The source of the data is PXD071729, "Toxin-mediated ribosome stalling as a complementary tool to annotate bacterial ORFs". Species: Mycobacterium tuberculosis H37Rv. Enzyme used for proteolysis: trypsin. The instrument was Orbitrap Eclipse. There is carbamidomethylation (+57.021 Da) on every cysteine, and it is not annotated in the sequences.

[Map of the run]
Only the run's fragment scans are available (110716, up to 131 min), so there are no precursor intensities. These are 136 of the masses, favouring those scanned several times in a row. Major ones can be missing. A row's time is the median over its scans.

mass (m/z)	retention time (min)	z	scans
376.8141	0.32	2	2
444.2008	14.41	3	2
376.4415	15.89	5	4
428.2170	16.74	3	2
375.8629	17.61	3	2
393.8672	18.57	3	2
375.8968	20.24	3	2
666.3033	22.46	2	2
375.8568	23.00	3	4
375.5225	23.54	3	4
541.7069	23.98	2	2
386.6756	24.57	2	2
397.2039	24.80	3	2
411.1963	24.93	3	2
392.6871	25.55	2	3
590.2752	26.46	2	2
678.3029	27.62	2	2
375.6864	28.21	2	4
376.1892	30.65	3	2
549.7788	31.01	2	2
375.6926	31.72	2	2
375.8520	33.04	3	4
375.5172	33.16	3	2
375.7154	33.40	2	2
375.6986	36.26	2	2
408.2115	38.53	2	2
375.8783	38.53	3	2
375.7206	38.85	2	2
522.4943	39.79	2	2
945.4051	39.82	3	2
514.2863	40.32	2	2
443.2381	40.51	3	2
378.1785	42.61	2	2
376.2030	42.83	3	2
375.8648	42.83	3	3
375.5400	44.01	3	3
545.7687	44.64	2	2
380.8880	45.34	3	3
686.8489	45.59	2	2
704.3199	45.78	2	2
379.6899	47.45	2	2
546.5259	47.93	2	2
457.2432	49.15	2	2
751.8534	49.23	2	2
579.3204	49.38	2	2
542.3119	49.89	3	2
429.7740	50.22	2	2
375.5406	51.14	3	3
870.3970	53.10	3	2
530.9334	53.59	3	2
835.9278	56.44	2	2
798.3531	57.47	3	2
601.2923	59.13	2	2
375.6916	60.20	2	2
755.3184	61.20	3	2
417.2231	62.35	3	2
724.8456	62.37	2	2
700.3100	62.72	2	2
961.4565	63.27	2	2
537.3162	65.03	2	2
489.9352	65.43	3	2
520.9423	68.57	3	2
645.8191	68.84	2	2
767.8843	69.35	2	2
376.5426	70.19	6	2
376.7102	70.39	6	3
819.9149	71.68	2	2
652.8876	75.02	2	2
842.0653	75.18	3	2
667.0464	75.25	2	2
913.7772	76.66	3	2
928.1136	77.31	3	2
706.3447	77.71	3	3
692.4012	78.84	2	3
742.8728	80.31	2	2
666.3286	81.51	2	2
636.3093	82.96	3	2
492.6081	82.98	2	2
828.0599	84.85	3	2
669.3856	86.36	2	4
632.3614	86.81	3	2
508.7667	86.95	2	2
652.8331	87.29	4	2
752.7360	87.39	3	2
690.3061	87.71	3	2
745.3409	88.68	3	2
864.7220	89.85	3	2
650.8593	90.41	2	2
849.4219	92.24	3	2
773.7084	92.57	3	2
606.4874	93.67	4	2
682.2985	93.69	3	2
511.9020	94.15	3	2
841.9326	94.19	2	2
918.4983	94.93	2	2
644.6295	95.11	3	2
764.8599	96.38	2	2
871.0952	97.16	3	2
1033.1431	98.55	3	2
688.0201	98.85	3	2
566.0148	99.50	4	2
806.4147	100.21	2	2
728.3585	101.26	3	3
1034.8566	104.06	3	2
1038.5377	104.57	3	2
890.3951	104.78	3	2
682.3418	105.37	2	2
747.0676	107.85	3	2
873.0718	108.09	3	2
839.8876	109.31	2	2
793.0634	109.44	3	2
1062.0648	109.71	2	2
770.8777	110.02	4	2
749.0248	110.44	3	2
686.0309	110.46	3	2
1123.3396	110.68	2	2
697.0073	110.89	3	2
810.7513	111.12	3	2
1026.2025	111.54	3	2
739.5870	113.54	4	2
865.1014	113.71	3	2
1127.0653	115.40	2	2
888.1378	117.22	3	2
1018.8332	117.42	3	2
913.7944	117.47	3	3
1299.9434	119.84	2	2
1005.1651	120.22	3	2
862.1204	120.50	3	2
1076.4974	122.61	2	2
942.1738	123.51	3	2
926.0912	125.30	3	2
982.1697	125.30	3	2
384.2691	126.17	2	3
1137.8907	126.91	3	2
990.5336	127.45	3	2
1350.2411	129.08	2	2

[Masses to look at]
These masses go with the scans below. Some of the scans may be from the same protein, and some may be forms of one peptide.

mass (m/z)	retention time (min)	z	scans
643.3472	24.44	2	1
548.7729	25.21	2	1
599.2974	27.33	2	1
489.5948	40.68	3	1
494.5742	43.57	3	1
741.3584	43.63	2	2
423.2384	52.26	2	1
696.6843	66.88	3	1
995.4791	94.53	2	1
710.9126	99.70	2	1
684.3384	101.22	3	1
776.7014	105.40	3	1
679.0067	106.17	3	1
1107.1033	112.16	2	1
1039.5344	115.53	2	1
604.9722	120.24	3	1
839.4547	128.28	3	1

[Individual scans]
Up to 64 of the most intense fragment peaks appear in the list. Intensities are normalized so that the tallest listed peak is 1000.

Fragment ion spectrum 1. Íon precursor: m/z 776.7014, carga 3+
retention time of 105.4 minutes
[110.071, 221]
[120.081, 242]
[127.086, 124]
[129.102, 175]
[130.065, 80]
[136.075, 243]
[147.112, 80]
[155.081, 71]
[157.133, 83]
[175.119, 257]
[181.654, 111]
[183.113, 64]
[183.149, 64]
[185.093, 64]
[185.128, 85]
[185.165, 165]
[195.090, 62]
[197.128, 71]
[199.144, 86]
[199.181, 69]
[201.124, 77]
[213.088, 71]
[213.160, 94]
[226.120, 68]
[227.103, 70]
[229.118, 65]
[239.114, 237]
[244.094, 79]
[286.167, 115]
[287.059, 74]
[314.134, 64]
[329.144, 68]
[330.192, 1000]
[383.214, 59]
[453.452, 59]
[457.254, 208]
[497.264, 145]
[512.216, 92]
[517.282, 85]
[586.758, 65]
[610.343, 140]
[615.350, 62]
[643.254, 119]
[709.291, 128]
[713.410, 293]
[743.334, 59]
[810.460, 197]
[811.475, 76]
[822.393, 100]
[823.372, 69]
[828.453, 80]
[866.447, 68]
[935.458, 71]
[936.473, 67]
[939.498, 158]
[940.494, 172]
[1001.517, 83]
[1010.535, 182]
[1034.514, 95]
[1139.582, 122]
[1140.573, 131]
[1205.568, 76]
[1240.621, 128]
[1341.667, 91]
Proposed peptide: THADSMVSSATTEAESILNHAR 99%
From: Uncharacterized protein Rv2927c (Rv2927c, P9WL15)
Peak assignments:
[110.071, 221] = imm H
[120.081, 242] = unknown
[127.086, 124] = unknown
[129.102, 175] = unknown
[130.065, 80] = unknown
[136.075, 243] = unknown
[147.112, 80] = unknown
[155.081, 71] = unknown
[157.133, 83] = unknown
[175.119, 257] = y1
[181.654, 111] = unknown
[183.113, 64] = unknown
[183.149, 64] = unknown
[185.093, 64] = unknown
[185.128, 85] = unknown
[185.165, 165] = unknown
[195.090, 62] = unknown
[197.128, 71] = unknown
[199.144, 86] = unknown
[199.181, 69] = unknown
[201.124, 77] = unknown
[213.088, 71] = unknown
[213.160, 94] = unknown
[226.120, 68] = unknown
[227.103, 70] = unknown
[229.118, 65] = unknown
[239.114, 237] = b2
[244.094, 79] = unknown
[286.167, 115] = unknown
[287.059, 74] = unknown
[314.134, 64] = unknown
[329.144, 68] = unknown
[330.192, 1000] = unknown
[383.214, 59] = y3
[453.452, 59] = unknown
[457.254, 208] = unknown
[497.264, 145] = y4
[512.216, 92] = b5
[517.282, 85] = unknown
[586.758, 65] = unknown
[610.343, 140] = y5
[615.350, 62] = unknown
[643.254, 119] = b6
[709.291, 128] = unknown
[713.410, 293] = unknown
[743.334, 59] = unknown
[810.460, 197] = y7
[811.475, 76] = unknown
[822.393, 100] = unknown
[823.372, 69] = unknown
[828.453, 80] = unknown
[866.447, 68] = unknown
[935.458, 71] = unknown
[936.473, 67] = unknown
[939.498, 158] = y8
[940.494, 172] = y8 isotope
[1001.517, 83] = unknown
[1010.535, 182] = y9
[1034.514, 95] = unknown
[1139.582, 122] = y10
[1140.573, 131] = unknown
[1205.568, 76] = unknown
[1240.621, 128] = y11
[1341.667, 91] = y12

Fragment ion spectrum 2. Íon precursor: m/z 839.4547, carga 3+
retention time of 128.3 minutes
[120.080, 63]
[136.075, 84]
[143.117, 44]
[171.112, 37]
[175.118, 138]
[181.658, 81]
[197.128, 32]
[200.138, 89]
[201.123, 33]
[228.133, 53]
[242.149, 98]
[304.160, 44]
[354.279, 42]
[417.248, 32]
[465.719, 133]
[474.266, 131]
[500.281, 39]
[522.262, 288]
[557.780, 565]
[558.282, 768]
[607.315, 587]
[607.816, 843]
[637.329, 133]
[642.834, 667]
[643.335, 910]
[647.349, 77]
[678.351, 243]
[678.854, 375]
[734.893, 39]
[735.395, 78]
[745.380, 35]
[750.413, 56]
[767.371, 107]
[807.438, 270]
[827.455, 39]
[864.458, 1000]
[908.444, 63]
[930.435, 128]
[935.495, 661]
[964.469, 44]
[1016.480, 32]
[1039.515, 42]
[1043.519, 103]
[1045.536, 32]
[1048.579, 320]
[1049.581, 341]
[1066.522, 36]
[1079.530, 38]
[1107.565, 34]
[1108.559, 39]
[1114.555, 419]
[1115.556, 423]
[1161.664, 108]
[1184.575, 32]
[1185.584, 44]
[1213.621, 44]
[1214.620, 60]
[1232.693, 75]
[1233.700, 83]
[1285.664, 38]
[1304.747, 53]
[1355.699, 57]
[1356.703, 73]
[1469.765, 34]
Proposed peptide: VPGGDVNQYLAVAALIAGGLYGIER 98%
From: Probable glutamine synthetase GlnA4 (Glutamine synthase) (GS-II) (glnA4, I6X5K1)
Peak assignments:
[120.080, 63] = unknown
[136.075, 84] = imm Y
[143.117, 44] = unknown
[171.112, 37] = unknown
[175.118, 138] = y1
[181.658, 81] = unknown
[197.128, 32] = b2
[200.138, 89] = unknown
[201.123, 33] = unknown
[228.133, 53] = internal-GGL
[242.149, 98] = internal-AVA
[304.160, 44] = y2
[354.279, 42] = unknown
[417.248, 32] = y3
[465.719, 133] = unknown
[474.266, 131] = y4
[500.281, 39] = unknown
[522.262, 288] = unknown
[557.780, 565] = unknown
[558.282, 768] = unknown
[607.315, 587] = unknown
[607.816, 843] = unknown
[637.329, 133] = y5
[642.834, 667] = unknown
[643.335, 910] = unknown
[647.349, 77] = unknown
[678.351, 243] = unknown
[678.854, 375] = unknown
[734.893, 39] = unknown
[735.395, 78] = unknown
[745.380, 35] = unknown
[750.413, 56] = y6
[767.371, 107] = b8
[807.438, 270] = y7
[827.455, 39] = unknown
[864.458, 1000] = y8
[908.444, 63] = unknown
[930.435, 128] = b9
[935.495, 661] = y9
[964.469, 44] = unknown
[1016.480, 32] = unknown
[1039.515, 42] = unknown
[1043.519, 103] = b10
[1045.536, 32] = unknown
[1048.579, 320] = y10
[1049.581, 341] = y10 isotope
[1066.522, 36] = unknown
[1079.530, 38] = unknown
[1107.565, 34] = unknown
[1108.559, 39] = unknown
[1114.555, 419] = b11
[1115.556, 423] = b11 isotope
[1161.664, 108] = y11
[1184.575, 32] = unknown
[1185.584, 44] = unknown
[1213.621, 44] = b12
[1214.620, 60] = b12 isotope
[1232.693, 75] = y12
[1233.700, 83] = y12 isotope
[1285.664, 38] = unknown
[1304.747, 53] = unknown
[1355.699, 57] = b14
[1356.703, 73] = b14 isotope
[1469.765, 34] = unknown

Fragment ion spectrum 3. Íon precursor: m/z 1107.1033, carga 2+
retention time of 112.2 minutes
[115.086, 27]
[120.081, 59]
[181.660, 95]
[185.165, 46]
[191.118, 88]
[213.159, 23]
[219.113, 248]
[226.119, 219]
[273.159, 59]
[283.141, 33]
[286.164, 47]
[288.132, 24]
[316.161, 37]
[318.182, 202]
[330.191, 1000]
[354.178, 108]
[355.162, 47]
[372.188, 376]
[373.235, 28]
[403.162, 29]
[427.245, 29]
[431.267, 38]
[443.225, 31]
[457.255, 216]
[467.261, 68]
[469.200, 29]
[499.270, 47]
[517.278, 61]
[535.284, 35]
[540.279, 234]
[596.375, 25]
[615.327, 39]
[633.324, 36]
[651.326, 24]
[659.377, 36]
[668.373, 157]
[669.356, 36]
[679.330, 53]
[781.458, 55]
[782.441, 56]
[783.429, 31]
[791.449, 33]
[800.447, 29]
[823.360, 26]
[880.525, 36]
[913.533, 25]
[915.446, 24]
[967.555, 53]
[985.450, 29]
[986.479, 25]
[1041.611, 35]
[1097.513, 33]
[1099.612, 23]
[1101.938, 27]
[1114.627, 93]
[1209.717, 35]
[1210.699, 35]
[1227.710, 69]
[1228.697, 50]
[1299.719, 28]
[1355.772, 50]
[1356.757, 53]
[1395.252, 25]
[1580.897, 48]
Proposed peptide: FAVLSDPQGAIFSVLKPAPQQ 99%
From: Putative glyoxylase CFP32 (cfp32, P9WIR3)
Peak assignments:
[115.086, 27] = unknown
[120.081, 59] = imm F
[181.660, 95] = unknown
[185.165, 46] = internal-VL-CO
[191.118, 88] = a2
[213.159, 23] = internal-VL
[219.113, 248] = b2
[226.119, 219] = internal-PQ
[273.159, 59] = unknown
[283.141, 33] = internal-PQG
[286.164, 47] = unknown
[288.132, 24] = unknown
[316.161, 37] = unknown
[318.182, 202] = b3
[330.191, 1000] = unknown
[354.178, 108] = y3-H2O
[355.162, 47] = y3-NH3
[372.188, 376] = y3
[373.235, 28] = unknown
[403.162, 29] = unknown
[427.245, 29] = unknown
[431.267, 38] = b4
[443.225, 31] = y4
[457.255, 216] = unknown
[467.261, 68] = internal-PQGAI
[469.200, 29] = unknown
[499.270, 47] = unknown
[517.278, 61] = unknown
[535.284, 35] = unknown
[540.279, 234] = y5
[596.375, 25] = unknown
[615.327, 39] = unknown
[633.324, 36] = b6
[651.326, 24] = unknown
[659.377, 36] = unknown
[668.373, 157] = y6
[669.356, 36] = unknown
[679.330, 53] = unknown
[781.458, 55] = y7
[782.441, 56] = unknown
[783.429, 31] = unknown
[791.449, 33] = unknown
[800.447, 29] = unknown
[823.360, 26] = unknown
[880.525, 36] = y8
[913.533, 25] = unknown
[915.446, 24] = unknown
[967.555, 53] = y9
[985.450, 29] = unknown
[986.479, 25] = unknown
[1041.611, 35] = unknown
[1097.513, 33] = unknown
[1099.612, 23] = unknown
[1101.938, 27] = unknown
[1114.627, 93] = y10
[1209.717, 35] = unknown
[1210.699, 35] = unknown
[1227.710, 69] = y11
[1228.697, 50] = unknown
[1299.719, 28] = unknown
[1355.772, 50] = y13
[1356.757, 53] = unknown
[1395.252, 25] = unknown
[1580.897, 48] = unknown

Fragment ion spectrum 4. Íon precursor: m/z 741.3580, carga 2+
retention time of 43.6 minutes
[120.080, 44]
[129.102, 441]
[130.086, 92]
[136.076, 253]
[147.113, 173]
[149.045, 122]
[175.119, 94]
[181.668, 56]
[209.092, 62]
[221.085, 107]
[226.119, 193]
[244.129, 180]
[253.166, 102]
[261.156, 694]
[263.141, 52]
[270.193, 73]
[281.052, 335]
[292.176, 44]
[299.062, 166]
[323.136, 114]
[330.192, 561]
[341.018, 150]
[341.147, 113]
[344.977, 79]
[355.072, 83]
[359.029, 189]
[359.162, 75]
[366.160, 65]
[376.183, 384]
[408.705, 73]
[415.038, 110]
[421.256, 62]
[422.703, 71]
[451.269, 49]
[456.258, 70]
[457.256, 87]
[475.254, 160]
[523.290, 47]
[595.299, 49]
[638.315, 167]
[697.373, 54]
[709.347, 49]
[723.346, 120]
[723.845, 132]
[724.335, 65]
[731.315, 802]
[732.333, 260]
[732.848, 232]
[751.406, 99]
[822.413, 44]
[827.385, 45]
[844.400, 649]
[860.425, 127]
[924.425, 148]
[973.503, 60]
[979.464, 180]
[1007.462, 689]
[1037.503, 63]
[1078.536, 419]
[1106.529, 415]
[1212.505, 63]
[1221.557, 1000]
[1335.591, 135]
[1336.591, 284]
Proposed peptide: LRGECDIYVDNK 99%
From: Uncharacterized protein Rv2927c (Rv2927c, P9WL15)
Peak assignments:
[120.080, 44] = unknown
[129.102, 441] = y1-H2O
[130.086, 92] = y1-NH3
[136.076, 253] = imm Y
[147.113, 173] = y1
[149.045, 122] = unknown
[175.119, 94] = unknown
[181.668, 56] = unknown
[209.092, 62] = unknown
[221.085, 107] = unknown
[226.119, 193] = unknown
[244.129, 180] = y2-NH3
[253.166, 102] = b2-NH3
[261.156, 694] = y2
[263.141, 52] = internal-YV
[270.193, 73] = b2
[281.052, 335] = unknown
[292.176, 44] = unknown
[299.062, 166] = unknown
[323.136, 114] = unknown
[330.192, 561] = unknown
[341.018, 150] = unknown
[341.147, 113] = unknown
[344.977, 79] = unknown
[355.072, 83] = unknown
[359.029, 189] = unknown
[359.162, 75] = unknown
[366.160, 65] = b6++
[376.183, 384] = y3
[408.705, 73] = unknown
[415.038, 110] = unknown
[421.256, 62] = unknown
[422.703, 71] = b7++
[451.269, 49] = unknown
[456.258, 70] = b4
[457.256, 87] = unknown
[475.254, 160] = y4
[523.290, 47] = unknown
[595.299, 49] = unknown
[638.315, 167] = y5
[697.373, 54] = unknown
[709.347, 49] = unknown
[723.346, 120] = unknown
[723.845, 132] = unknown
[724.335, 65] = unknown
[731.315, 802] = b6
[732.333, 260] = unknown
[732.848, 232] = precursor-NH3++
[751.406, 99] = y6
[822.413, 44] = unknown
[827.385, 45] = unknown
[844.400, 649] = b7
[860.425, 127] = unknown
[924.425, 148] = unknown
[973.503, 60] = unknown
[979.464, 180] = a8
[1007.462, 689] = b8
[1037.503, 63] = unknown
[1078.536, 419] = a9
[1106.529, 415] = b9
[1212.505, 63] = unknown
[1221.557, 1000] = b10
[1335.591, 135] = b11
[1336.591, 284] = unknown

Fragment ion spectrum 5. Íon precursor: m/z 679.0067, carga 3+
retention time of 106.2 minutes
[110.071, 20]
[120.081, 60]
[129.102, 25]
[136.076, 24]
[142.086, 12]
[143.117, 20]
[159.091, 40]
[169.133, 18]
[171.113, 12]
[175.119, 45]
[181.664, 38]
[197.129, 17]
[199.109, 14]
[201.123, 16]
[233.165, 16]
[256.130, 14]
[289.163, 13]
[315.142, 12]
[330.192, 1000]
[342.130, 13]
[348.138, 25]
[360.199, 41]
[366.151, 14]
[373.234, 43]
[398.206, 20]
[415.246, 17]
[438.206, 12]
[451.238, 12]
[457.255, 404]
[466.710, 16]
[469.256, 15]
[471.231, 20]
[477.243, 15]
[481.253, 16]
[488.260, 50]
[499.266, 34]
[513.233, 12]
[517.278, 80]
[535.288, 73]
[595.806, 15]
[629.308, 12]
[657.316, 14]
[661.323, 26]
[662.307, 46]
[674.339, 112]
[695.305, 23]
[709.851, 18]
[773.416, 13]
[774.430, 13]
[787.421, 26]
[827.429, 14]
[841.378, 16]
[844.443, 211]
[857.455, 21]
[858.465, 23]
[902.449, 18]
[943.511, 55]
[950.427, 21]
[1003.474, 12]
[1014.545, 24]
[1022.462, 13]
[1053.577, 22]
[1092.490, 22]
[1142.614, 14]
Proposed peptide: MSFITDPTGAAVGLWQANR 99%
From: Putative glyoxylase CFP32 (cfp32, P9WIR3)
Peak assignments:
[110.071, 20] = unknown
[120.081, 60] = imm F
[129.102, 25] = unknown
[136.076, 24] = unknown
[142.086, 12] = unknown
[143.117, 20] = unknown
[159.091, 40] = imm W
[169.133, 18] = unknown
[171.113, 12] = unknown
[175.119, 45] = y1
[181.664, 38] = unknown
[197.129, 17] = unknown
[199.109, 14] = unknown
[201.123, 16] = unknown
[233.165, 16] = unknown
[256.130, 14] = internal-PTG
[289.163, 13] = y2
[315.142, 12] = unknown
[330.192, 1000] = unknown
[342.130, 13] = unknown
[348.138, 25] = b3-H2O
[360.199, 41] = y3
[366.151, 14] = b3
[373.234, 43] = unknown
[398.206, 20] = internal-PTGAA
[415.246, 17] = unknown
[438.206, 12] = unknown
[451.238, 12] = unknown
[457.255, 404] = unknown
[466.710, 16] = unknown
[469.256, 15] = unknown
[471.231, 20] = y4-NH3
[477.243, 15] = unknown
[481.253, 16] = unknown
[488.260, 50] = y4
[499.266, 34] = y9-NH3++
[513.233, 12] = unknown
[517.278, 80] = unknown
[535.288, 73] = unknown
[595.806, 15] = unknown
[629.308, 12] = unknown
[657.316, 14] = y5-NH3
[661.323, 26] = unknown
[662.307, 46] = unknown
[674.339, 112] = y5
[695.305, 23] = b6
[709.851, 18] = unknown
[773.416, 13] = unknown
[774.430, 13] = unknown
[787.421, 26] = y6
[827.429, 14] = y7-NH3
[841.378, 16] = unknown
[844.443, 211] = y7
[857.455, 21] = unknown
[858.465, 23] = unknown
[902.449, 18] = unknown
[943.511, 55] = y8
[950.427, 21] = b9
[1003.474, 12] = unknown
[1014.545, 24] = y9
[1022.462, 13] = unknown
[1053.577, 22] = unknown
[1092.490, 22] = b11
[1142.614, 14] = y11

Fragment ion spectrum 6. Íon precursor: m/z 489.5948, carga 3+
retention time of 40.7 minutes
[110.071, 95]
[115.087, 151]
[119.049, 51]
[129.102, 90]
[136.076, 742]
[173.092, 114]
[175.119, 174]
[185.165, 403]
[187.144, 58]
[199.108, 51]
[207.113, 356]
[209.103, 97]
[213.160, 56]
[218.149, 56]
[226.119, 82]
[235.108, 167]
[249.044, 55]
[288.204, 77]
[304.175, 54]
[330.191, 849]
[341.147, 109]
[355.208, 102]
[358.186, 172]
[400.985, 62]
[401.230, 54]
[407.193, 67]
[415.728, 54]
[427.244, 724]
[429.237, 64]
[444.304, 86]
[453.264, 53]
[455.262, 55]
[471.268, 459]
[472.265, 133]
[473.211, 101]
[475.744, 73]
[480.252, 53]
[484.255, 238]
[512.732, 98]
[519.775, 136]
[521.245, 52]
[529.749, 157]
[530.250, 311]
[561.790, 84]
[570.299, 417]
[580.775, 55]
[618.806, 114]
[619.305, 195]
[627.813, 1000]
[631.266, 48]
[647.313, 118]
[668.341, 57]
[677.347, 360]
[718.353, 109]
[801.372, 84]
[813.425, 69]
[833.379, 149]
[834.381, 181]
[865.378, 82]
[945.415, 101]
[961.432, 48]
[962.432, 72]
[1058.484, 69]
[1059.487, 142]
Proposed peptide: LVDTAHAEADRLR 99%
From: Uncharacterized protein Rv2927c (Rv2927c, P9WL15)
Peak assignments:
[110.071, 95] = imm H
[115.087, 151] = unknown
[119.049, 51] = unknown
[129.102, 90] = unknown
[136.076, 742] = unknown
[173.092, 114] = unknown
[175.119, 174] = y1
[185.165, 403] = a2
[187.144, 58] = unknown
[199.108, 51] = unknown
[207.113, 356] = unknown
[209.103, 97] = unknown
[213.160, 56] = b2
[218.149, 56] = unknown
[226.119, 82] = unknown
[235.108, 167] = unknown
[249.044, 55] = unknown
[288.204, 77] = y2
[304.175, 54] = unknown
[330.191, 849] = unknown
[341.147, 109] = unknown
[355.208, 102] = unknown
[358.186, 172] = unknown
[400.985, 62] = unknown
[401.230, 54] = unknown
[407.193, 67] = unknown
[415.728, 54] = y7++
[427.244, 724] = unknown
[429.237, 64] = b4
[444.304, 86] = y3
[453.264, 53] = unknown
[455.262, 55] = unknown
[471.268, 459] = unknown
[472.265, 133] = unknown
[473.211, 101] = unknown
[475.744, 73] = y8-NH3++
[480.252, 53] = unknown
[484.255, 238] = y8++
[512.732, 98] = unknown
[519.775, 136] = y9++
[521.245, 52] = unknown
[529.749, 157] = unknown
[530.250, 311] = unknown
[561.790, 84] = y10-NH3++
[570.299, 417] = y10++
[580.775, 55] = unknown
[618.806, 114] = y11-H2O++
[619.305, 195] = y11-NH3++
[627.813, 1000] = y11++
[631.266, 48] = unknown
[647.313, 118] = unknown
[668.341, 57] = y12-H2O++
[677.347, 360] = y12++
[718.353, 109] = unknown
[801.372, 84] = unknown
[813.425, 69] = y7-NH3
[833.379, 149] = unknown
[834.381, 181] = unknown
[865.378, 82] = unknown
[945.415, 101] = unknown
[961.432, 48] = unknown
[962.432, 72] = unknown
[1058.484, 69] = unknown
[1059.487, 142] = unknown
Probably mixed in: YAATPQDAYEHAK (3+, m/z 488.90): y2 218.149, b2 235.108, y3 355.208, b4 407.193, y5 647.313, y6 718.353, y7 833.379, y8 961.432, y9 1058.484

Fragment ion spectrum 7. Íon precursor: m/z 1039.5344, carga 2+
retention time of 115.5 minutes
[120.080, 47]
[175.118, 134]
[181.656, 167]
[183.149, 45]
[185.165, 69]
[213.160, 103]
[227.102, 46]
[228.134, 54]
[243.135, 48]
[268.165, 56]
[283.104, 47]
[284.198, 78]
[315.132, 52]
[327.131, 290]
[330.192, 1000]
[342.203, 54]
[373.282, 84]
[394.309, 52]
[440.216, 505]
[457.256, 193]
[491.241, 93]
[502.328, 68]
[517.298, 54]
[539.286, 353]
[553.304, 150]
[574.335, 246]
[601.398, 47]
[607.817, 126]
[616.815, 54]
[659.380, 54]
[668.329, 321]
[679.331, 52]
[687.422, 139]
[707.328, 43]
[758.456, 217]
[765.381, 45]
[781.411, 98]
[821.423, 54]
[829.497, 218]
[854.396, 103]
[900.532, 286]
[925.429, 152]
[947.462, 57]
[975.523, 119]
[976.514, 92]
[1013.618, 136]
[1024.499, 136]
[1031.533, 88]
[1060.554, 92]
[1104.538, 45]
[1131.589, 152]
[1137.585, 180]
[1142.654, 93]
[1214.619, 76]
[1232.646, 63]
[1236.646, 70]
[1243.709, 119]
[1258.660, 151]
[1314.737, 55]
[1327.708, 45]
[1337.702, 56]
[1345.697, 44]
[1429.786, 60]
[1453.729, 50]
Proposed peptide: LVAAGDVDTVIVAFTDMQGR 99%
From: Probable glutamine synthetase GlnA4 (Glutamine synthase) (GS-II) (glnA4, I6X5K1)
Peak assignments:
[120.080, 47] = imm F
[175.118, 134] = y1
[181.656, 167] = unknown
[183.149, 45] = unknown
[185.165, 69] = a2
[213.160, 103] = b2
[227.102, 46] = unknown
[228.134, 54] = unknown
[243.135, 48] = unknown
[268.165, 56] = unknown
[283.104, 47] = unknown
[284.198, 78] = b3
[315.132, 52] = unknown
[327.131, 290] = unknown
[330.192, 1000] = unknown
[342.203, 54] = unknown
[373.282, 84] = unknown
[394.309, 52] = unknown
[440.216, 505] = unknown
[457.256, 193] = unknown
[491.241, 93] = y4
[502.328, 68] = unknown
[517.298, 54] = unknown
[539.286, 353] = unknown
[553.304, 150] = unknown
[574.335, 246] = unknown
[601.398, 47] = unknown
[607.817, 126] = unknown
[616.815, 54] = unknown
[659.380, 54] = unknown
[668.329, 321] = unknown
[679.331, 52] = unknown
[687.422, 139] = unknown
[707.328, 43] = y6
[758.456, 217] = unknown
[765.381, 45] = unknown
[781.411, 98] = unknown
[821.423, 54] = unknown
[829.497, 218] = unknown
[854.396, 103] = y7
[900.532, 286] = unknown
[925.429, 152] = y8
[947.462, 57] = unknown
[975.523, 119] = unknown
[976.514, 92] = unknown
[1013.618, 136] = unknown
[1024.499, 136] = y9
[1031.533, 88] = unknown
[1060.554, 92] = unknown
[1104.538, 45] = unknown
[1131.589, 152] = unknown
[1137.585, 180] = y10
[1142.654, 93] = unknown
[1214.619, 76] = unknown
[1232.646, 63] = unknown
[1236.646, 70] = y11
[1243.709, 119] = unknown
[1258.660, 151] = unknown
[1314.737, 55] = unknown
[1327.708, 45] = unknown
[1337.702, 56] = y12
[1345.697, 44] = unknown
[1429.786, 60] = unknown
[1453.729, 50] = unknown
Probably mixed in: AGVQPLHDELATIDSAADATELAAALGTLQR (3+, m/z 1040.20): y5 574.335, y6 687.422, y7 758.456, y8 829.497, y9 900.532, b9 947.462, y10 1013.618, b10 1060.554, b11 1131.589, b12 1232.646, y12 1243.709, y14 1429.786

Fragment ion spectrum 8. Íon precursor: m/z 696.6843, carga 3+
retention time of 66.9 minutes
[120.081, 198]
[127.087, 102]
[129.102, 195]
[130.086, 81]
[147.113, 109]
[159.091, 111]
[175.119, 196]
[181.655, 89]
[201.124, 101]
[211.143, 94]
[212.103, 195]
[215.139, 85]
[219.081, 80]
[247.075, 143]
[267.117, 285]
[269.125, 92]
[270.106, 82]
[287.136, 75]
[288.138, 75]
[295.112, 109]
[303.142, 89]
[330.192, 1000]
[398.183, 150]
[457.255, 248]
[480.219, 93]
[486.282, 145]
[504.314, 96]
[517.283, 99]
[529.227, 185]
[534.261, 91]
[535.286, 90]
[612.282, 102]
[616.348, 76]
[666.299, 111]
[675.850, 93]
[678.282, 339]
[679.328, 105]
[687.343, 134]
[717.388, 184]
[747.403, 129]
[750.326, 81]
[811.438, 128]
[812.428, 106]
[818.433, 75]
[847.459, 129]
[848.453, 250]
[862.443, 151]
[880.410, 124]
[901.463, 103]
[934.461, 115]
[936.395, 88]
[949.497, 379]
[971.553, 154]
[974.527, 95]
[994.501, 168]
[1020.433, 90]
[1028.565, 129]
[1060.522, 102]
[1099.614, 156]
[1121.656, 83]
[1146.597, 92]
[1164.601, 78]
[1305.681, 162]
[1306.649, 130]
Proposed peptide: QGTPNWVDLQTTDQSAAKK 90%
From: Putative glyoxylase CFP32 (cfp32, P9WIR3)
Peak assignments:
[120.081, 198] = unknown
[127.087, 102] = unknown
[129.102, 195] = y1-H2O
[130.086, 81] = y1-NH3
[147.113, 109] = y1
[159.091, 111] = imm W
[175.119, 196] = unknown
[181.655, 89] = unknown
[201.124, 101] = unknown
[211.143, 94] = unknown
[212.103, 195] = unknown
[215.139, 85] = unknown
[219.081, 80] = unknown
[247.075, 143] = unknown
[267.117, 285] = unknown
[269.125, 92] = b3-H2O
[270.106, 82] = b3-NH3
[287.136, 75] = b3
[288.138, 75] = unknown
[295.112, 109] = unknown
[303.142, 89] = unknown
[330.192, 1000] = unknown
[398.183, 150] = internal-PNW
[457.255, 248] = unknown
[480.219, 93] = b5-H2O
[486.282, 145] = unknown
[504.314, 96] = y5
[517.283, 99] = unknown
[529.227, 185] = unknown
[534.261, 91] = unknown
[535.286, 90] = unknown
[612.282, 102] = internal-PNWVD
[616.348, 76] = unknown
[666.299, 111] = b6-H2O
[675.850, 93] = unknown
[678.282, 339] = unknown
[679.328, 105] = unknown
[687.343, 134] = unknown
[717.388, 184] = unknown
[747.403, 129] = y7
[750.326, 81] = unknown
[811.438, 128] = unknown
[812.428, 106] = unknown
[818.433, 75] = unknown
[847.459, 129] = unknown
[848.453, 250] = y8
[862.443, 151] = unknown
[880.410, 124] = b8-H2O
[901.463, 103] = y16++
[934.461, 115] = unknown
[936.395, 88] = unknown
[949.497, 379] = y9
[971.553, 154] = unknown
[974.527, 95] = unknown
[994.501, 168] = unknown
[1020.433, 90] = unknown
[1028.565, 129] = unknown
[1060.522, 102] = y10-NH3
[1099.614, 156] = unknown
[1121.656, 83] = unknown
[1146.597, 92] = unknown
[1164.601, 78] = unknown
[1305.681, 162] = y12
[1306.649, 130] = unknown

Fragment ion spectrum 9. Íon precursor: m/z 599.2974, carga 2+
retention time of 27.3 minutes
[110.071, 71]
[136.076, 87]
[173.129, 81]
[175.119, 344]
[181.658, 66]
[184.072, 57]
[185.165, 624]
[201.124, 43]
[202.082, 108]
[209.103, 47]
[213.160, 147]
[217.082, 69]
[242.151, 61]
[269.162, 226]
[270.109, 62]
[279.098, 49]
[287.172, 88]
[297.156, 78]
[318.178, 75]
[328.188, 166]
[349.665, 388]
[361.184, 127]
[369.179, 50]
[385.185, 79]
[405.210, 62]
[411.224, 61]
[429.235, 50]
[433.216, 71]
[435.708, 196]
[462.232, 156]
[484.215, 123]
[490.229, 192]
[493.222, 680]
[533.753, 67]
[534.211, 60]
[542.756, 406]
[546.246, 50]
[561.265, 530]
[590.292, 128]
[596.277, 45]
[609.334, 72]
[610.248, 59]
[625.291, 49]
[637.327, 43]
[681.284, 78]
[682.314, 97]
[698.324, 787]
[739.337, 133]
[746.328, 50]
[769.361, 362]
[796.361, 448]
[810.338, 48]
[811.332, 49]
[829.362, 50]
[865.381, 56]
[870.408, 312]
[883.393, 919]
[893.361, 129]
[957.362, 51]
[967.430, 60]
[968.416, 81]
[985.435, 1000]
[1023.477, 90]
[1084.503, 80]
Compared with scan 6, this peptide measures about 269.18 Da lighter. Shared peaks include scan 6's b2, b4 and y1. Moved by the same mass, divided by the ion's charge: scan 6's y8++ to 349.665 (y6++ here), y9++ to 385.185 (y7++ here), y10++ to 435.708 (y8++ here), y11++ to 493.222 (y9++ here), y12++ to 542.756 (y10++ here).
Proposed peptide: LVDTAHAEADR 99%
From: Uncharacterized protein Rv2927c (Rv2927c, P9WL15)
Peak assignments:
[110.071, 71] = imm H
[136.076, 87] = unknown
[173.129, 81] = unknown
[175.119, 344] = y1
[181.658, 66] = unknown
[184.072, 57] = unknown
[185.165, 624] = a2
[201.124, 43] = unknown
[202.082, 108] = unknown
[209.103, 47] = internal-AH
[213.160, 147] = b2
[217.082, 69] = internal-DT
[242.151, 61] = unknown
[269.162, 226] = unknown
[270.109, 62] = unknown
[279.098, 49] = unknown
[287.172, 88] = unknown
[297.156, 78] = unknown
[318.178, 75] = unknown
[328.188, 166] = b3
[349.665, 388] = y6++
[361.184, 127] = y3
[369.179, 50] = unknown
[385.185, 79] = y7++
[405.210, 62] = unknown
[411.224, 61] = b4-H2O
[429.235, 50] = b4
[433.216, 71] = unknown
[435.708, 196] = y8++
[462.232, 156] = unknown
[484.215, 123] = y9-H2O++
[490.229, 192] = y4
[493.222, 680] = y9++
[533.753, 67] = y10-H2O++
[534.211, 60] = unknown
[542.756, 406] = y10++
[546.246, 50] = unknown
[561.265, 530] = y5
[590.292, 128] = precursor-H2O++
[596.277, 45] = unknown
[609.334, 72] = a6
[610.248, 59] = unknown
[625.291, 49] = unknown
[637.327, 43] = b6
[681.284, 78] = unknown
[682.314, 97] = unknown
[698.324, 787] = y6
[739.337, 133] = unknown
[746.328, 50] = unknown
[769.361, 362] = y7
[796.361, 448] = unknown
[810.338, 48] = unknown
[811.332, 49] = unknown
[829.362, 50] = unknown
[865.381, 56] = unknown
[870.408, 312] = y8
[883.393, 919] = unknown
[893.361, 129] = unknown
[957.362, 51] = unknown
[967.430, 60] = y9-H2O
[968.416, 81] = y9-NH3
[985.435, 1000] = y9
[1023.477, 90] = b10
[1084.503, 80] = y10

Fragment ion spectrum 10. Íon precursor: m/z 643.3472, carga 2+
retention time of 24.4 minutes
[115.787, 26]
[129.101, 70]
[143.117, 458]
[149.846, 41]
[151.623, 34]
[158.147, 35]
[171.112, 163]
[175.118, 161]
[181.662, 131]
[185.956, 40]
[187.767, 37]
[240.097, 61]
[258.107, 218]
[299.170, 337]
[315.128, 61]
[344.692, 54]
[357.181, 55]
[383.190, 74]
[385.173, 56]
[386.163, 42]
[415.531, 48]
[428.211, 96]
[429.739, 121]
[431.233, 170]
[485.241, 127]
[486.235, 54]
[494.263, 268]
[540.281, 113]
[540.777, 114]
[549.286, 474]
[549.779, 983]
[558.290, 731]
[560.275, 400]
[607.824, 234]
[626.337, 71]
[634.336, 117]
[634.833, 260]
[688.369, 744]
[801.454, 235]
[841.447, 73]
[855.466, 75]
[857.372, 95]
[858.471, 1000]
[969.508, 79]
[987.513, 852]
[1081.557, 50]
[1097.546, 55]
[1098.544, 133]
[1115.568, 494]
Proposed peptide: AVQEGIKEQQR 99%
From: Uncharacterized protein Rv2927c (Rv2927c, P9WL15)
Peak assignments:
[115.787, 26] = unknown
[129.101, 70] = unknown
[143.117, 458] = a2
[149.846, 41] = unknown
[151.623, 34] = unknown
[158.147, 35] = unknown
[171.112, 163] = b2
[175.118, 161] = y1
[181.662, 131] = unknown
[185.956, 40] = unknown
[187.767, 37] = unknown
[240.097, 61] = internal-QE-H2O
[258.107, 218] = internal-QE
[299.170, 337] = b3
[315.128, 61] = internal-QEG
[344.692, 54] = y5++
[357.181, 55] = unknown
[383.190, 74] = unknown
[385.173, 56] = unknown
[386.163, 42] = internal-EQQ
[415.531, 48] = unknown
[428.211, 96] = b4
[429.739, 121] = y7++
[431.233, 170] = y3
[485.241, 127] = unknown
[486.235, 54] = unknown
[494.263, 268] = y8++
[540.281, 113] = unknown
[540.777, 114] = unknown
[549.286, 474] = y9-H2O++
[549.779, 983] = y9-NH3++
[558.290, 731] = y9++
[560.275, 400] = y4
[607.824, 234] = y10++
[626.337, 71] = unknown
[634.336, 117] = precursor-H2O++
[634.833, 260] = precursor-NH3++
[688.369, 744] = y5
[801.454, 235] = y6
[841.447, 73] = y7-NH3
[855.466, 75] = unknown
[857.372, 95] = unknown
[858.471, 1000] = y7
[969.508, 79] = y8-H2O
[987.513, 852] = y8
[1081.557, 50] = unknown
[1097.546, 55] = unknown
[1098.544, 133] = y9-NH3
[1115.568, 494] = y9

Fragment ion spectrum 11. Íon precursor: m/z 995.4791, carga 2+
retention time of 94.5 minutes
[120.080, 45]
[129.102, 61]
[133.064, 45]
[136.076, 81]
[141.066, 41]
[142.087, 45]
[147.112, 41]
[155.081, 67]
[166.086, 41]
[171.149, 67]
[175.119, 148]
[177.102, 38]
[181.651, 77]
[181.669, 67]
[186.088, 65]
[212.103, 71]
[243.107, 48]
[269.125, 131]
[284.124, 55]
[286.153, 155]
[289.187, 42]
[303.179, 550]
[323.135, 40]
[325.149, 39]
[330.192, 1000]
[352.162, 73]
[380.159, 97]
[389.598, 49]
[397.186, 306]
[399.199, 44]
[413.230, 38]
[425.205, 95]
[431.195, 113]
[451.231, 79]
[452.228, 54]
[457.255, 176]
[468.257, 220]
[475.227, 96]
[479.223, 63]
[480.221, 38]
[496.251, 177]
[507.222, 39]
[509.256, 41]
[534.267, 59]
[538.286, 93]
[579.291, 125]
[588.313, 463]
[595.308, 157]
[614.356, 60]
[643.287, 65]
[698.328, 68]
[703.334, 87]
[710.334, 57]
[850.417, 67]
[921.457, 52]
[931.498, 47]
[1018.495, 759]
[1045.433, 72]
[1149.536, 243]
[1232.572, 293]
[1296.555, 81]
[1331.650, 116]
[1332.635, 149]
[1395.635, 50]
Proposed peptide: VVPGGGQVM(ox)MPAFDIGDAGR 99%
From: Putative glyoxylase CFP32 (cfp32, P9WIR3)
Peak assignments:
[120.080, 45] = imm F
[129.102, 61] = unknown
[133.064, 45] = unknown
[136.076, 81] = unknown
[141.066, 41] = unknown
[142.087, 45] = unknown
[147.112, 41] = unknown
[155.081, 67] = unknown
[166.086, 41] = unknown
[171.149, 67] = a2
[175.119, 148] = y1
[177.102, 38] = unknown
[181.651, 77] = unknown
[181.669, 67] = unknown
[186.088, 65] = unknown
[212.103, 71] = internal-PGG
[243.107, 48] = internal-GGQ
[269.125, 131] = internal-PGGG
[284.124, 55] = unknown
[286.153, 155] = y3-NH3
[289.187, 42] = unknown
[303.179, 550] = y3
[323.135, 40] = unknown
[325.149, 39] = unknown
[330.192, 1000] = unknown
[352.162, 73] = unknown
[380.159, 97] = unknown
[389.598, 49] = unknown
[397.186, 306] = internal-PGGGQ
[399.199, 44] = unknown
[413.230, 38] = unknown
[425.205, 95] = unknown
[431.195, 113] = internal-PAFD
[451.231, 79] = unknown
[452.228, 54] = unknown
[457.255, 176] = unknown
[468.257, 220] = unknown
[475.227, 96] = y5
[479.223, 63] = unknown
[480.221, 38] = unknown
[496.251, 177] = internal-PGGGQV
[507.222, 39] = unknown
[509.256, 41] = unknown
[534.267, 59] = unknown
[538.286, 93] = unknown
[579.291, 125] = unknown
[588.313, 463] = y6
[595.308, 157] = b7
[614.356, 60] = unknown
[643.287, 65] = unknown
[698.328, 68] = y13++
[703.334, 87] = y7
[710.334, 57] = unknown
[850.417, 67] = y8
[921.457, 52] = y9
[931.498, 47] = unknown
[1018.495, 759] = y10
[1045.433, 72] = unknown
[1149.536, 243] = y11
[1232.572, 293] = y12-CH4SO
[1296.555, 81] = y12
[1331.650, 116] = y13-CH4SO
[1332.635, 149] = unknown
[1395.635, 50] = y13

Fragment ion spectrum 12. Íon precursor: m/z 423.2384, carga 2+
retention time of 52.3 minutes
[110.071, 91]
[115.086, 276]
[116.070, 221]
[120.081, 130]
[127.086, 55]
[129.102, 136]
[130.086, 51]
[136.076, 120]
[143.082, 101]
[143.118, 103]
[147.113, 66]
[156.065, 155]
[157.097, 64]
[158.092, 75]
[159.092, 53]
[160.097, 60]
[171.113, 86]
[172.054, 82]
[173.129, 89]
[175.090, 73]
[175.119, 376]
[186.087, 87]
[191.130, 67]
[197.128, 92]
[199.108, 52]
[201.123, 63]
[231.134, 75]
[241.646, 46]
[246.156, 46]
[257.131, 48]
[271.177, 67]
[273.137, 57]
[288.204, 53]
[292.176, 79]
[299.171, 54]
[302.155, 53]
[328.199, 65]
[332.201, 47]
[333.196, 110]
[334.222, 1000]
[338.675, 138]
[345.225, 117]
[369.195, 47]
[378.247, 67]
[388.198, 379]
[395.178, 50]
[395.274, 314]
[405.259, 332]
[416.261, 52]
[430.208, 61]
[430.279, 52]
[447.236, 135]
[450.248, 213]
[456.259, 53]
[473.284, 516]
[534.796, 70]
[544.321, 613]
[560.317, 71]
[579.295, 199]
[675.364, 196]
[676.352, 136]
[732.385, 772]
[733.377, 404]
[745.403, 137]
Proposed peptide: LGMAGAGLR 99%
From: Probable glutamine synthetase GlnA4 (Glutamine synthase) (GS-II) (glnA4, I6X5K1)
Peak assignments:
[110.071, 91] = unknown
[115.086, 276] = unknown
[116.070, 221] = unknown
[120.081, 130] = unknown
[127.086, 55] = unknown
[129.102, 136] = unknown
[130.086, 51] = unknown
[136.076, 120] = unknown
[143.082, 101] = unknown
[143.118, 103] = a2
[147.113, 66] = unknown
[156.065, 155] = unknown
[157.097, 64] = unknown
[158.092, 75] = y1-NH3
[159.092, 53] = unknown
[160.097, 60] = unknown
[171.113, 86] = b2
[172.054, 82] = unknown
[173.129, 89] = unknown
[175.090, 73] = unknown
[175.119, 376] = y1
[186.087, 87] = internal-GAG
[191.130, 67] = unknown
[197.128, 92] = unknown
[199.108, 52] = unknown
[201.123, 63] = unknown
[231.134, 75] = unknown
[241.646, 46] = unknown
[246.156, 46] = unknown
[257.131, 48] = unknown
[271.177, 67] = y2-NH3
[273.137, 57] = unknown
[288.204, 53] = y2
[292.176, 79] = unknown
[299.171, 54] = internal-GAGL
[302.155, 53] = b3
[328.199, 65] = y3-NH3
[332.201, 47] = unknown
[333.196, 110] = unknown
[334.222, 1000] = unknown
[338.675, 138] = unknown
[345.225, 117] = y3
[369.195, 47] = unknown
[378.247, 67] = unknown
[388.198, 379] = unknown
[395.178, 50] = unknown
[395.274, 314] = unknown
[405.259, 332] = unknown
[416.261, 52] = y4
[430.208, 61] = b5
[430.279, 52] = unknown
[447.236, 135] = unknown
[450.248, 213] = unknown
[456.259, 53] = y5-NH3
[473.284, 516] = y5
[534.796, 70] = unknown
[544.321, 613] = y6
[560.317, 71] = unknown
[579.295, 199] = unknown
[675.364, 196] = y7
[676.352, 136] = unknown
[732.385, 772] = y8
[733.377, 404] = unknown
[745.403, 137] = unknown

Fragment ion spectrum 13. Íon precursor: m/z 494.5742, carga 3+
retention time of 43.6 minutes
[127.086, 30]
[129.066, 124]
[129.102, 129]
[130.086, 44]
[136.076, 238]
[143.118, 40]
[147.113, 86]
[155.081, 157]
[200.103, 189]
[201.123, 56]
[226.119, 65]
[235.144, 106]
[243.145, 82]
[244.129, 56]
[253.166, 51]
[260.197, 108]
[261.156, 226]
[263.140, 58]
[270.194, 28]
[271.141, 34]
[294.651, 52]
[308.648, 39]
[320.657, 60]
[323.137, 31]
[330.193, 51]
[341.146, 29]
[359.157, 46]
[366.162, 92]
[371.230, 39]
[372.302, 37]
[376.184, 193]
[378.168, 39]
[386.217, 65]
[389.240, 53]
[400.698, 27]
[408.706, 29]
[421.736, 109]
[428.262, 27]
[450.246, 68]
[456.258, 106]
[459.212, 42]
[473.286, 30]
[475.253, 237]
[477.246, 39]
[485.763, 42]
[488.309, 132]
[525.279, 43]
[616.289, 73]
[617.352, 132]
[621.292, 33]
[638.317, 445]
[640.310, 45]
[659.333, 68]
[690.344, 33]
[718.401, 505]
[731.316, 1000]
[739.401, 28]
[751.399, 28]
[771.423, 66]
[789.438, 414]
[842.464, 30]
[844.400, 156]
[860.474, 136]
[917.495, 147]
The same neutral mass as scan 4, in a different charge state and at about the same time. The peaks in common include that scan's b6++, b7, y1, y2, y3, y4, y5 and y6.
Proposed peptide: LRGECDIYVDNK 99%
From: Uncharacterized protein Rv2927c (Rv2927c, P9WL15)
Peak assignments:
[127.086, 30] = b2-NH3++
[129.066, 124] = unknown
[129.102, 129] = y1-H2O
[130.086, 44] = y1-NH3
[136.076, 238] = imm Y
[143.118, 40] = unknown
[147.113, 86] = y1
[155.081, 157] = unknown
[200.103, 189] = unknown
[201.123, 56] = unknown
[226.119, 65] = unknown
[235.144, 106] = internal-YV-CO
[243.145, 82] = y2-H2O
[244.129, 56] = y2-NH3
[253.166, 51] = b2-NH3
[260.197, 108] = unknown
[261.156, 226] = y2
[263.140, 58] = internal-YV
[270.194, 28] = b2
[271.141, 34] = unknown
[294.651, 52] = unknown
[308.648, 39] = b5++
[320.657, 60] = unknown
[323.137, 31] = unknown
[330.193, 51] = unknown
[341.146, 29] = unknown
[359.157, 46] = y3-NH3
[366.162, 92] = b6++
[371.230, 39] = unknown
[372.302, 37] = unknown
[376.184, 193] = y3
[378.168, 39] = internal-YVD
[386.217, 65] = unknown
[389.240, 53] = unknown
[400.698, 27] = unknown
[408.706, 29] = unknown
[421.736, 109] = unknown
[428.262, 27] = a4
[450.246, 68] = unknown
[456.258, 106] = b4
[459.212, 42] = unknown
[473.286, 30] = unknown
[475.253, 237] = y4
[477.246, 39] = unknown
[485.763, 42] = unknown
[488.309, 132] = unknown
[525.279, 43] = unknown
[616.289, 73] = b5
[617.352, 132] = unknown
[621.292, 33] = y5-NH3
[638.317, 445] = y5
[640.310, 45] = unknown
[659.333, 68] = unknown
[690.344, 33] = unknown
[718.401, 505] = unknown
[731.316, 1000] = b6
[739.401, 28] = unknown
[751.399, 28] = y6
[771.423, 66] = unknown
[789.438, 414] = unknown
[842.464, 30] = unknown
[844.400, 156] = b7
[860.474, 136] = unknown
[917.495, 147] = unknown
Probably mixed in: AGAATEVELK (2+, m/z 494.77): b2 129.066, b3 200.103, y2 260.197, b4 271.141, y3 389.240, y4 488.309, y5 617.352, y6 718.401, y7 789.438, y8 860.474, y9 917.495

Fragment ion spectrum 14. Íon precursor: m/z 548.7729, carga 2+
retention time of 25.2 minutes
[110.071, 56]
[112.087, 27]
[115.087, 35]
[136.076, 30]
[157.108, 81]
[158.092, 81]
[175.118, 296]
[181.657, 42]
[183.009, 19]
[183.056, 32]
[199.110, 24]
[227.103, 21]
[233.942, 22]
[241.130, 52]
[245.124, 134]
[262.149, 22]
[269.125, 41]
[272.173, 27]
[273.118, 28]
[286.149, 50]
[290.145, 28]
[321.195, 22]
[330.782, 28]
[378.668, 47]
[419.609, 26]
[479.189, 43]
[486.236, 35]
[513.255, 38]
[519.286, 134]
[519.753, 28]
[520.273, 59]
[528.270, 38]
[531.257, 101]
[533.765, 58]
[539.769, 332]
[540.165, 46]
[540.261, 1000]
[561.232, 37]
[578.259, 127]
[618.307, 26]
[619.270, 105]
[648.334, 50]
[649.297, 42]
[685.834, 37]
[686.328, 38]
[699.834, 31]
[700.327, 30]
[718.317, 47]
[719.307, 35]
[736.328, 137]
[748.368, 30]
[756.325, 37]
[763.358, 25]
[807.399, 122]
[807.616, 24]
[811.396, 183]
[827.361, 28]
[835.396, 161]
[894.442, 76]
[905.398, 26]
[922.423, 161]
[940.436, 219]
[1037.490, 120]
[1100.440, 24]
Proposed peptide: REYEASVSR 99%
From: Uncharacterized protein Rv2927c (Rv2927c, P9WL15)
Peak assignments:
[110.071, 56] = unknown
[112.087, 27] = imm R-NH3
[115.087, 35] = unknown
[136.076, 30] = imm Y
[157.108, 81] = y1-H2O
[158.092, 81] = y1-NH3
[175.118, 296] = y1
[181.657, 42] = unknown
[183.009, 19] = unknown
[183.056, 32] = unknown
[199.110, 24] = unknown
[227.103, 21] = unknown
[233.942, 22] = unknown
[241.130, 52] = unknown
[245.124, 134] = y2-NH3
[262.149, 22] = y2
[269.125, 41] = b2-NH3
[272.173, 27] = unknown
[273.118, 28] = unknown
[286.149, 50] = b2
[290.145, 28] = unknown
[321.195, 22] = unknown
[330.782, 28] = unknown
[378.668, 47] = unknown
[419.609, 26] = unknown
[479.189, 43] = unknown
[486.236, 35] = unknown
[513.255, 38] = unknown
[519.286, 134] = y5
[519.753, 28] = unknown
[520.273, 59] = unknown
[528.270, 38] = unknown
[531.257, 101] = unknown
[533.765, 58] = unknown
[539.769, 332] = precursor-H2O++
[540.165, 46] = unknown
[540.261, 1000] = precursor-NH3++
[561.232, 37] = b4-NH3
[578.259, 127] = b4
[618.307, 26] = unknown
[619.270, 105] = unknown
[648.334, 50] = y6
[649.297, 42] = b5
[685.834, 37] = unknown
[686.328, 38] = unknown
[699.834, 31] = unknown
[700.327, 30] = unknown
[718.317, 47] = b6-H2O
[719.307, 35] = b6-NH3
[736.328, 137] = b6
[748.368, 30] = unknown
[756.325, 37] = unknown
[763.358, 25] = unknown
[807.399, 122] = a7
[807.616, 24] = unknown
[811.396, 183] = y7
[827.361, 28] = unknown
[835.396, 161] = b7
[894.442, 76] = unknown
[905.398, 26] = b8-NH3
[922.423, 161] = b8
[940.436, 219] = y8
[1037.490, 120] = unknown
[1100.440, 24] = unknown

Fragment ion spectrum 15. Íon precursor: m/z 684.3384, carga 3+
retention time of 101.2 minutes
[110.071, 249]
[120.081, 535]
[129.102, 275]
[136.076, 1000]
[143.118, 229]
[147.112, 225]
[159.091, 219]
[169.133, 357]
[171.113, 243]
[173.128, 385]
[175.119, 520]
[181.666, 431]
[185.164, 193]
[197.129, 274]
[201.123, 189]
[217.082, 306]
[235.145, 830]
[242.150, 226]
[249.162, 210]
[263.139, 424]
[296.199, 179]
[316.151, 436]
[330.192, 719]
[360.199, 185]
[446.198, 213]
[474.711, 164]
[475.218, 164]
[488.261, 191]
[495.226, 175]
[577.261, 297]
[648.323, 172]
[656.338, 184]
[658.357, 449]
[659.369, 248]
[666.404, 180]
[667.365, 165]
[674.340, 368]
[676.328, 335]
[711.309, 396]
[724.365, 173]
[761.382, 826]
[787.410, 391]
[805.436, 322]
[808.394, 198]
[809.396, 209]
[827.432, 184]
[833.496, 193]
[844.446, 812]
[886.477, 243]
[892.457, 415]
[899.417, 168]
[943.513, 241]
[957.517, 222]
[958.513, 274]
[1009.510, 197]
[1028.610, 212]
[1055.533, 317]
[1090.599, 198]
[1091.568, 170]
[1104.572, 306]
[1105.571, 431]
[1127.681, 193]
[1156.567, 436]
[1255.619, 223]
Relative to scan 5, this peptide measures about 16.00 Da heavier. The peaks in common include scan 5's y1, y3, y4, y5, y6, y7 and y8. Shifted by that mass: scan 5's b6 to 711.309.
Proposed peptide: M(ox)SFITDPTGAAVGLWQANR 99%
From: Putative glyoxylase CFP32 (cfp32, P9WIR3)
Peak assignments:
[110.071, 249] = unknown
[120.081, 535] = imm F
[129.102, 275] = unknown
[136.076, 1000] = unknown
[143.118, 229] = unknown
[147.112, 225] = unknown
[159.091, 219] = imm W
[169.133, 357] = unknown
[171.113, 243] = unknown
[173.128, 385] = unknown
[175.119, 520] = y1
[181.666, 431] = unknown
[185.164, 193] = unknown
[197.129, 274] = unknown
[201.123, 189] = unknown
[217.082, 306] = unknown
[235.145, 830] = unknown
[242.150, 226] = internal-AAV
[249.162, 210] = unknown
[263.139, 424] = unknown
[296.199, 179] = unknown
[316.151, 436] = unknown
[330.192, 719] = unknown
[360.199, 185] = y3
[446.198, 213] = unknown
[474.711, 164] = unknown
[475.218, 164] = unknown
[488.261, 191] = y4
[495.226, 175] = b4
[577.261, 297] = unknown
[648.323, 172] = unknown
[656.338, 184] = unknown
[658.357, 449] = unknown
[659.369, 248] = unknown
[666.404, 180] = unknown
[667.365, 165] = unknown
[674.340, 368] = y5
[676.328, 335] = unknown
[711.309, 396] = b6
[724.365, 173] = unknown
[761.382, 826] = unknown
[787.410, 391] = y6
[805.436, 322] = unknown
[808.394, 198] = unknown
[809.396, 209] = unknown
[827.432, 184] = unknown
[833.496, 193] = unknown
[844.446, 812] = y7
[886.477, 243] = unknown
[892.457, 415] = unknown
[899.417, 168] = unknown
[943.513, 241] = y8
[957.517, 222] = unknown
[958.513, 274] = unknown
[1009.510, 197] = unknown
[1028.610, 212] = unknown
[1055.533, 317] = unknown
[1090.599, 198] = unknown
[1091.568, 170] = unknown
[1104.572, 306] = unknown
[1105.571, 431] = unknown
[1127.681, 193] = unknown
[1156.567, 436] = unknown
[1255.619, 223] = unknown

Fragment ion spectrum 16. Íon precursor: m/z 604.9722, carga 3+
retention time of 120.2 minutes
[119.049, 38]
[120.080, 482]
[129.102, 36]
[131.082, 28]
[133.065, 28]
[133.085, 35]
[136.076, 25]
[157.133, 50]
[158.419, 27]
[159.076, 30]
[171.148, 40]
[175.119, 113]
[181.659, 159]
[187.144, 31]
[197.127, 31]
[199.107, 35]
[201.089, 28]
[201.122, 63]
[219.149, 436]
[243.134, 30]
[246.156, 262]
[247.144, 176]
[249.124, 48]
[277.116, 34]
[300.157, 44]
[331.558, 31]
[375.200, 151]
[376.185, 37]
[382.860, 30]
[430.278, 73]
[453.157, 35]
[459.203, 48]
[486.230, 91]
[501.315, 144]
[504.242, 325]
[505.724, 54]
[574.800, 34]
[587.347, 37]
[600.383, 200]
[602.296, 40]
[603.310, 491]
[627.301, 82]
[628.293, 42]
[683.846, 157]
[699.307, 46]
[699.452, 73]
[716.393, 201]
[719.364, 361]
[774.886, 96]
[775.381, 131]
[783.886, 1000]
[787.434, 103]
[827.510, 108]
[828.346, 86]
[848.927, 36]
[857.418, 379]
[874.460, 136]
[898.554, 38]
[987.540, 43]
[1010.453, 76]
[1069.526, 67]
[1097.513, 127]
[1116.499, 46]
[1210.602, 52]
Proposed peptide: VFEALDELSAIVEEAR with a sodium ion in place of a proton (+21.982 Da); the site is not settled 90%
From: Uncharacterized protein Rv2927c (Rv2927c, P9WL15)
Peak assignments:
[119.049, 38] = unknown
[120.080, 482] = imm F
[129.102, 36] = unknown
[131.082, 28] = internal-SA-CO
[133.065, 28] = unknown
[133.085, 35] = unknown
[136.076, 25] = unknown
[157.133, 50] = unknown
[158.419, 27] = unknown
[159.076, 30] = internal-SA
[171.148, 40] = unknown
[175.119, 113] = y1
[181.659, 159] = unknown
[187.144, 31] = unknown
[197.127, 31] = unknown
[199.107, 35] = unknown
[201.089, 28] = internal-EA
[201.122, 63] = internal-LS
[219.149, 436] = a2
[243.134, 30] = internal-EL
[246.156, 262] = y2
[247.144, 176] = b2
[249.124, 48] = internal-FE-CO
[277.116, 34] = internal-FE
[300.157, 44] = unknown
[331.558, 31] = unknown
[375.200, 151] = y3
[376.185, 37] = b3
[382.860, 30] = unknown
[430.278, 73] = unknown
[453.157, 35] = unknown
[459.203, 48] = unknown
[486.230, 91] = y4-H2O
[501.315, 144] = unknown
[504.242, 325] = y4
[505.724, 54] = unknown
[574.800, 34] = unknown
[587.347, 37] = unknown
[600.383, 200] = unknown
[602.296, 40] = unknown
[603.310, 491] = y5
[627.301, 82] = y11++
[628.293, 42] = unknown
[683.846, 157] = y12++
[699.307, 46] = unknown
[699.452, 73] = unknown
[716.393, 201] = y6
[719.364, 361] = y13++
[774.886, 96] = y14-H2O++
[775.381, 131] = y14-H2O++ isotope
[783.886, 1000] = y14++
[787.434, 103] = y7
[827.510, 108] = unknown
[828.346, 86] = unknown
[848.927, 36] = unknown
[857.418, 379] = y15++
[874.460, 136] = y8
[898.554, 38] = unknown
[987.540, 43] = y9
[1010.453, 76] = unknown
[1069.526, 67] = unknown
[1097.513, 127] = b10
[1116.499, 46] = unknown
[1210.602, 52] = b11

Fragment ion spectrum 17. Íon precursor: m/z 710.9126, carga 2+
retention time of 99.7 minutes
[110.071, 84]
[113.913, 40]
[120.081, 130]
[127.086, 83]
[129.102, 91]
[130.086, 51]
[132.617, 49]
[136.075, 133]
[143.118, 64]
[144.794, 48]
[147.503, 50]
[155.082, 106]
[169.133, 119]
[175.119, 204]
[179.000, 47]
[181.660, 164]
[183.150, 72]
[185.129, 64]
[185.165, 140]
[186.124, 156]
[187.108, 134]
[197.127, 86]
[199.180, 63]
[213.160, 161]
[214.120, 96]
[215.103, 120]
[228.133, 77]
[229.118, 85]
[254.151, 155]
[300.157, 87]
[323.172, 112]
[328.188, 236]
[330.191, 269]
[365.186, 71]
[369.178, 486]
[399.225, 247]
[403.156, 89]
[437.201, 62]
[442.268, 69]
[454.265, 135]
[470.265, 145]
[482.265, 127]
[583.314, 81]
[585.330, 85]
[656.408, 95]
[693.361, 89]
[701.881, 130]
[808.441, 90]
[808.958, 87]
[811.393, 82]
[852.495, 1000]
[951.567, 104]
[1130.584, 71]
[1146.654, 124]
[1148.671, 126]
Proposed peptide: DVLAAVPGLPVVDR 99%
From: Possible magnesium chelatase (Rv0958, P71552)
Peak assignments:
[110.071, 84] = unknown
[113.913, 40] = unknown
[120.081, 130] = unknown
[127.086, 83] = unknown
[129.102, 91] = unknown
[130.086, 51] = unknown
[132.617, 49] = unknown
[136.075, 133] = unknown
[143.118, 64] = unknown
[144.794, 48] = unknown
[147.503, 50] = unknown
[155.082, 106] = unknown
[169.133, 119] = unknown
[175.119, 204] = y1
[179.000, 47] = unknown
[181.660, 164] = unknown
[183.150, 72] = unknown
[185.129, 64] = unknown
[185.165, 140] = unknown
[186.124, 156] = unknown
[187.108, 134] = a2
[197.127, 86] = unknown
[199.180, 63] = unknown
[213.160, 161] = unknown
[214.120, 96] = unknown
[215.103, 120] = b2
[228.133, 77] = unknown
[229.118, 85] = unknown
[254.151, 155] = internal-VPG
[300.157, 87] = unknown
[323.172, 112] = unknown
[328.188, 236] = b3
[330.191, 269] = unknown
[365.186, 71] = unknown
[369.178, 486] = unknown
[399.225, 247] = b4
[403.156, 89] = unknown
[437.201, 62] = unknown
[442.268, 69] = a5
[454.265, 135] = unknown
[470.265, 145] = b5
[482.265, 127] = unknown
[583.314, 81] = unknown
[585.330, 85] = y5
[656.408, 95] = unknown
[693.361, 89] = unknown
[701.881, 130] = unknown
[808.441, 90] = unknown
[808.958, 87] = unknown
[811.393, 82] = unknown
[852.495, 1000] = y8
[951.567, 104] = y9
[1130.584, 71] = unknown
[1146.654, 124] = unknown
[1148.671, 126] = unknown

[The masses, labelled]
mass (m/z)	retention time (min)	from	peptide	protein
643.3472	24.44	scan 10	AVQEGIKEQQR	Rv2927c
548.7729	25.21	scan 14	REYEASVSR	Rv2927c
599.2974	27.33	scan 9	LVDTAHAEADR	Rv2927c
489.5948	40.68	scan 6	LVDTAHAEADRLR	Rv2927c
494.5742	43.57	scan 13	LRGECDIYVDNK	Rv2927c
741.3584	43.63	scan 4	LRGECDIYVDNK	Rv2927c
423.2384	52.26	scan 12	LGMAGAGLR	glnA4
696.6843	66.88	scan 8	QGTPNWVDLQTTDQSAAKK	cfp32
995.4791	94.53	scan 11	VVPGGGQVM(ox)MPAFDIGDAGR	cfp32
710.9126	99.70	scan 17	DVLAAVPGLPVVDR	Possible magnesium chelatase (P71552)
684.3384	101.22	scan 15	M(ox)SFITDPTGAAVGLWQANR	cfp32
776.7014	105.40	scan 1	THADSMVSSATTEAESILNHAR	Rv2927c
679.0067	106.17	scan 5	MSFITDPTGAAVGLWQANR	cfp32
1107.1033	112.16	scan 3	FAVLSDPQGAIFSVLKPAPQQ	cfp32
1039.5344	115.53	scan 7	LVAAGDVDTVIVAFTDMQGR	glnA4
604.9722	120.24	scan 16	VFEALDELSAIVEEAR plus a sodium ion in place of a proton (+21.982 Da), site not determined	Rv2927c
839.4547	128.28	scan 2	VPGGDVNQYLAVAALIAGGLYGIER	glnA4

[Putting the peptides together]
- Scans 1, 4, 6, 9, 10, 13, 14 and 16: 7 peptides of Uncharacterized protein Rv2927c (Rv2927c, P9WL15). These scans cover residues 4-19, 68-89, 134-142, 161-171 and 189-211 of its 245 residues.
- Scans 2, 7 and 12: 3 peptides of Probable glutamine synthetase GlnA4 (Glutamine synthase) (GS-II) (glnA4, I6X5K1). These scans cover residues 17-36, 195-203 and 356-380 of its 457 residues.
- Scans 3, 5, 8, 11 and 15: 4 peptides of Putative glyoxylase CFP32 (cfp32, P9WIR3). These scans cover residues 9-27, 93-131 and 241-261 of its 261 residues.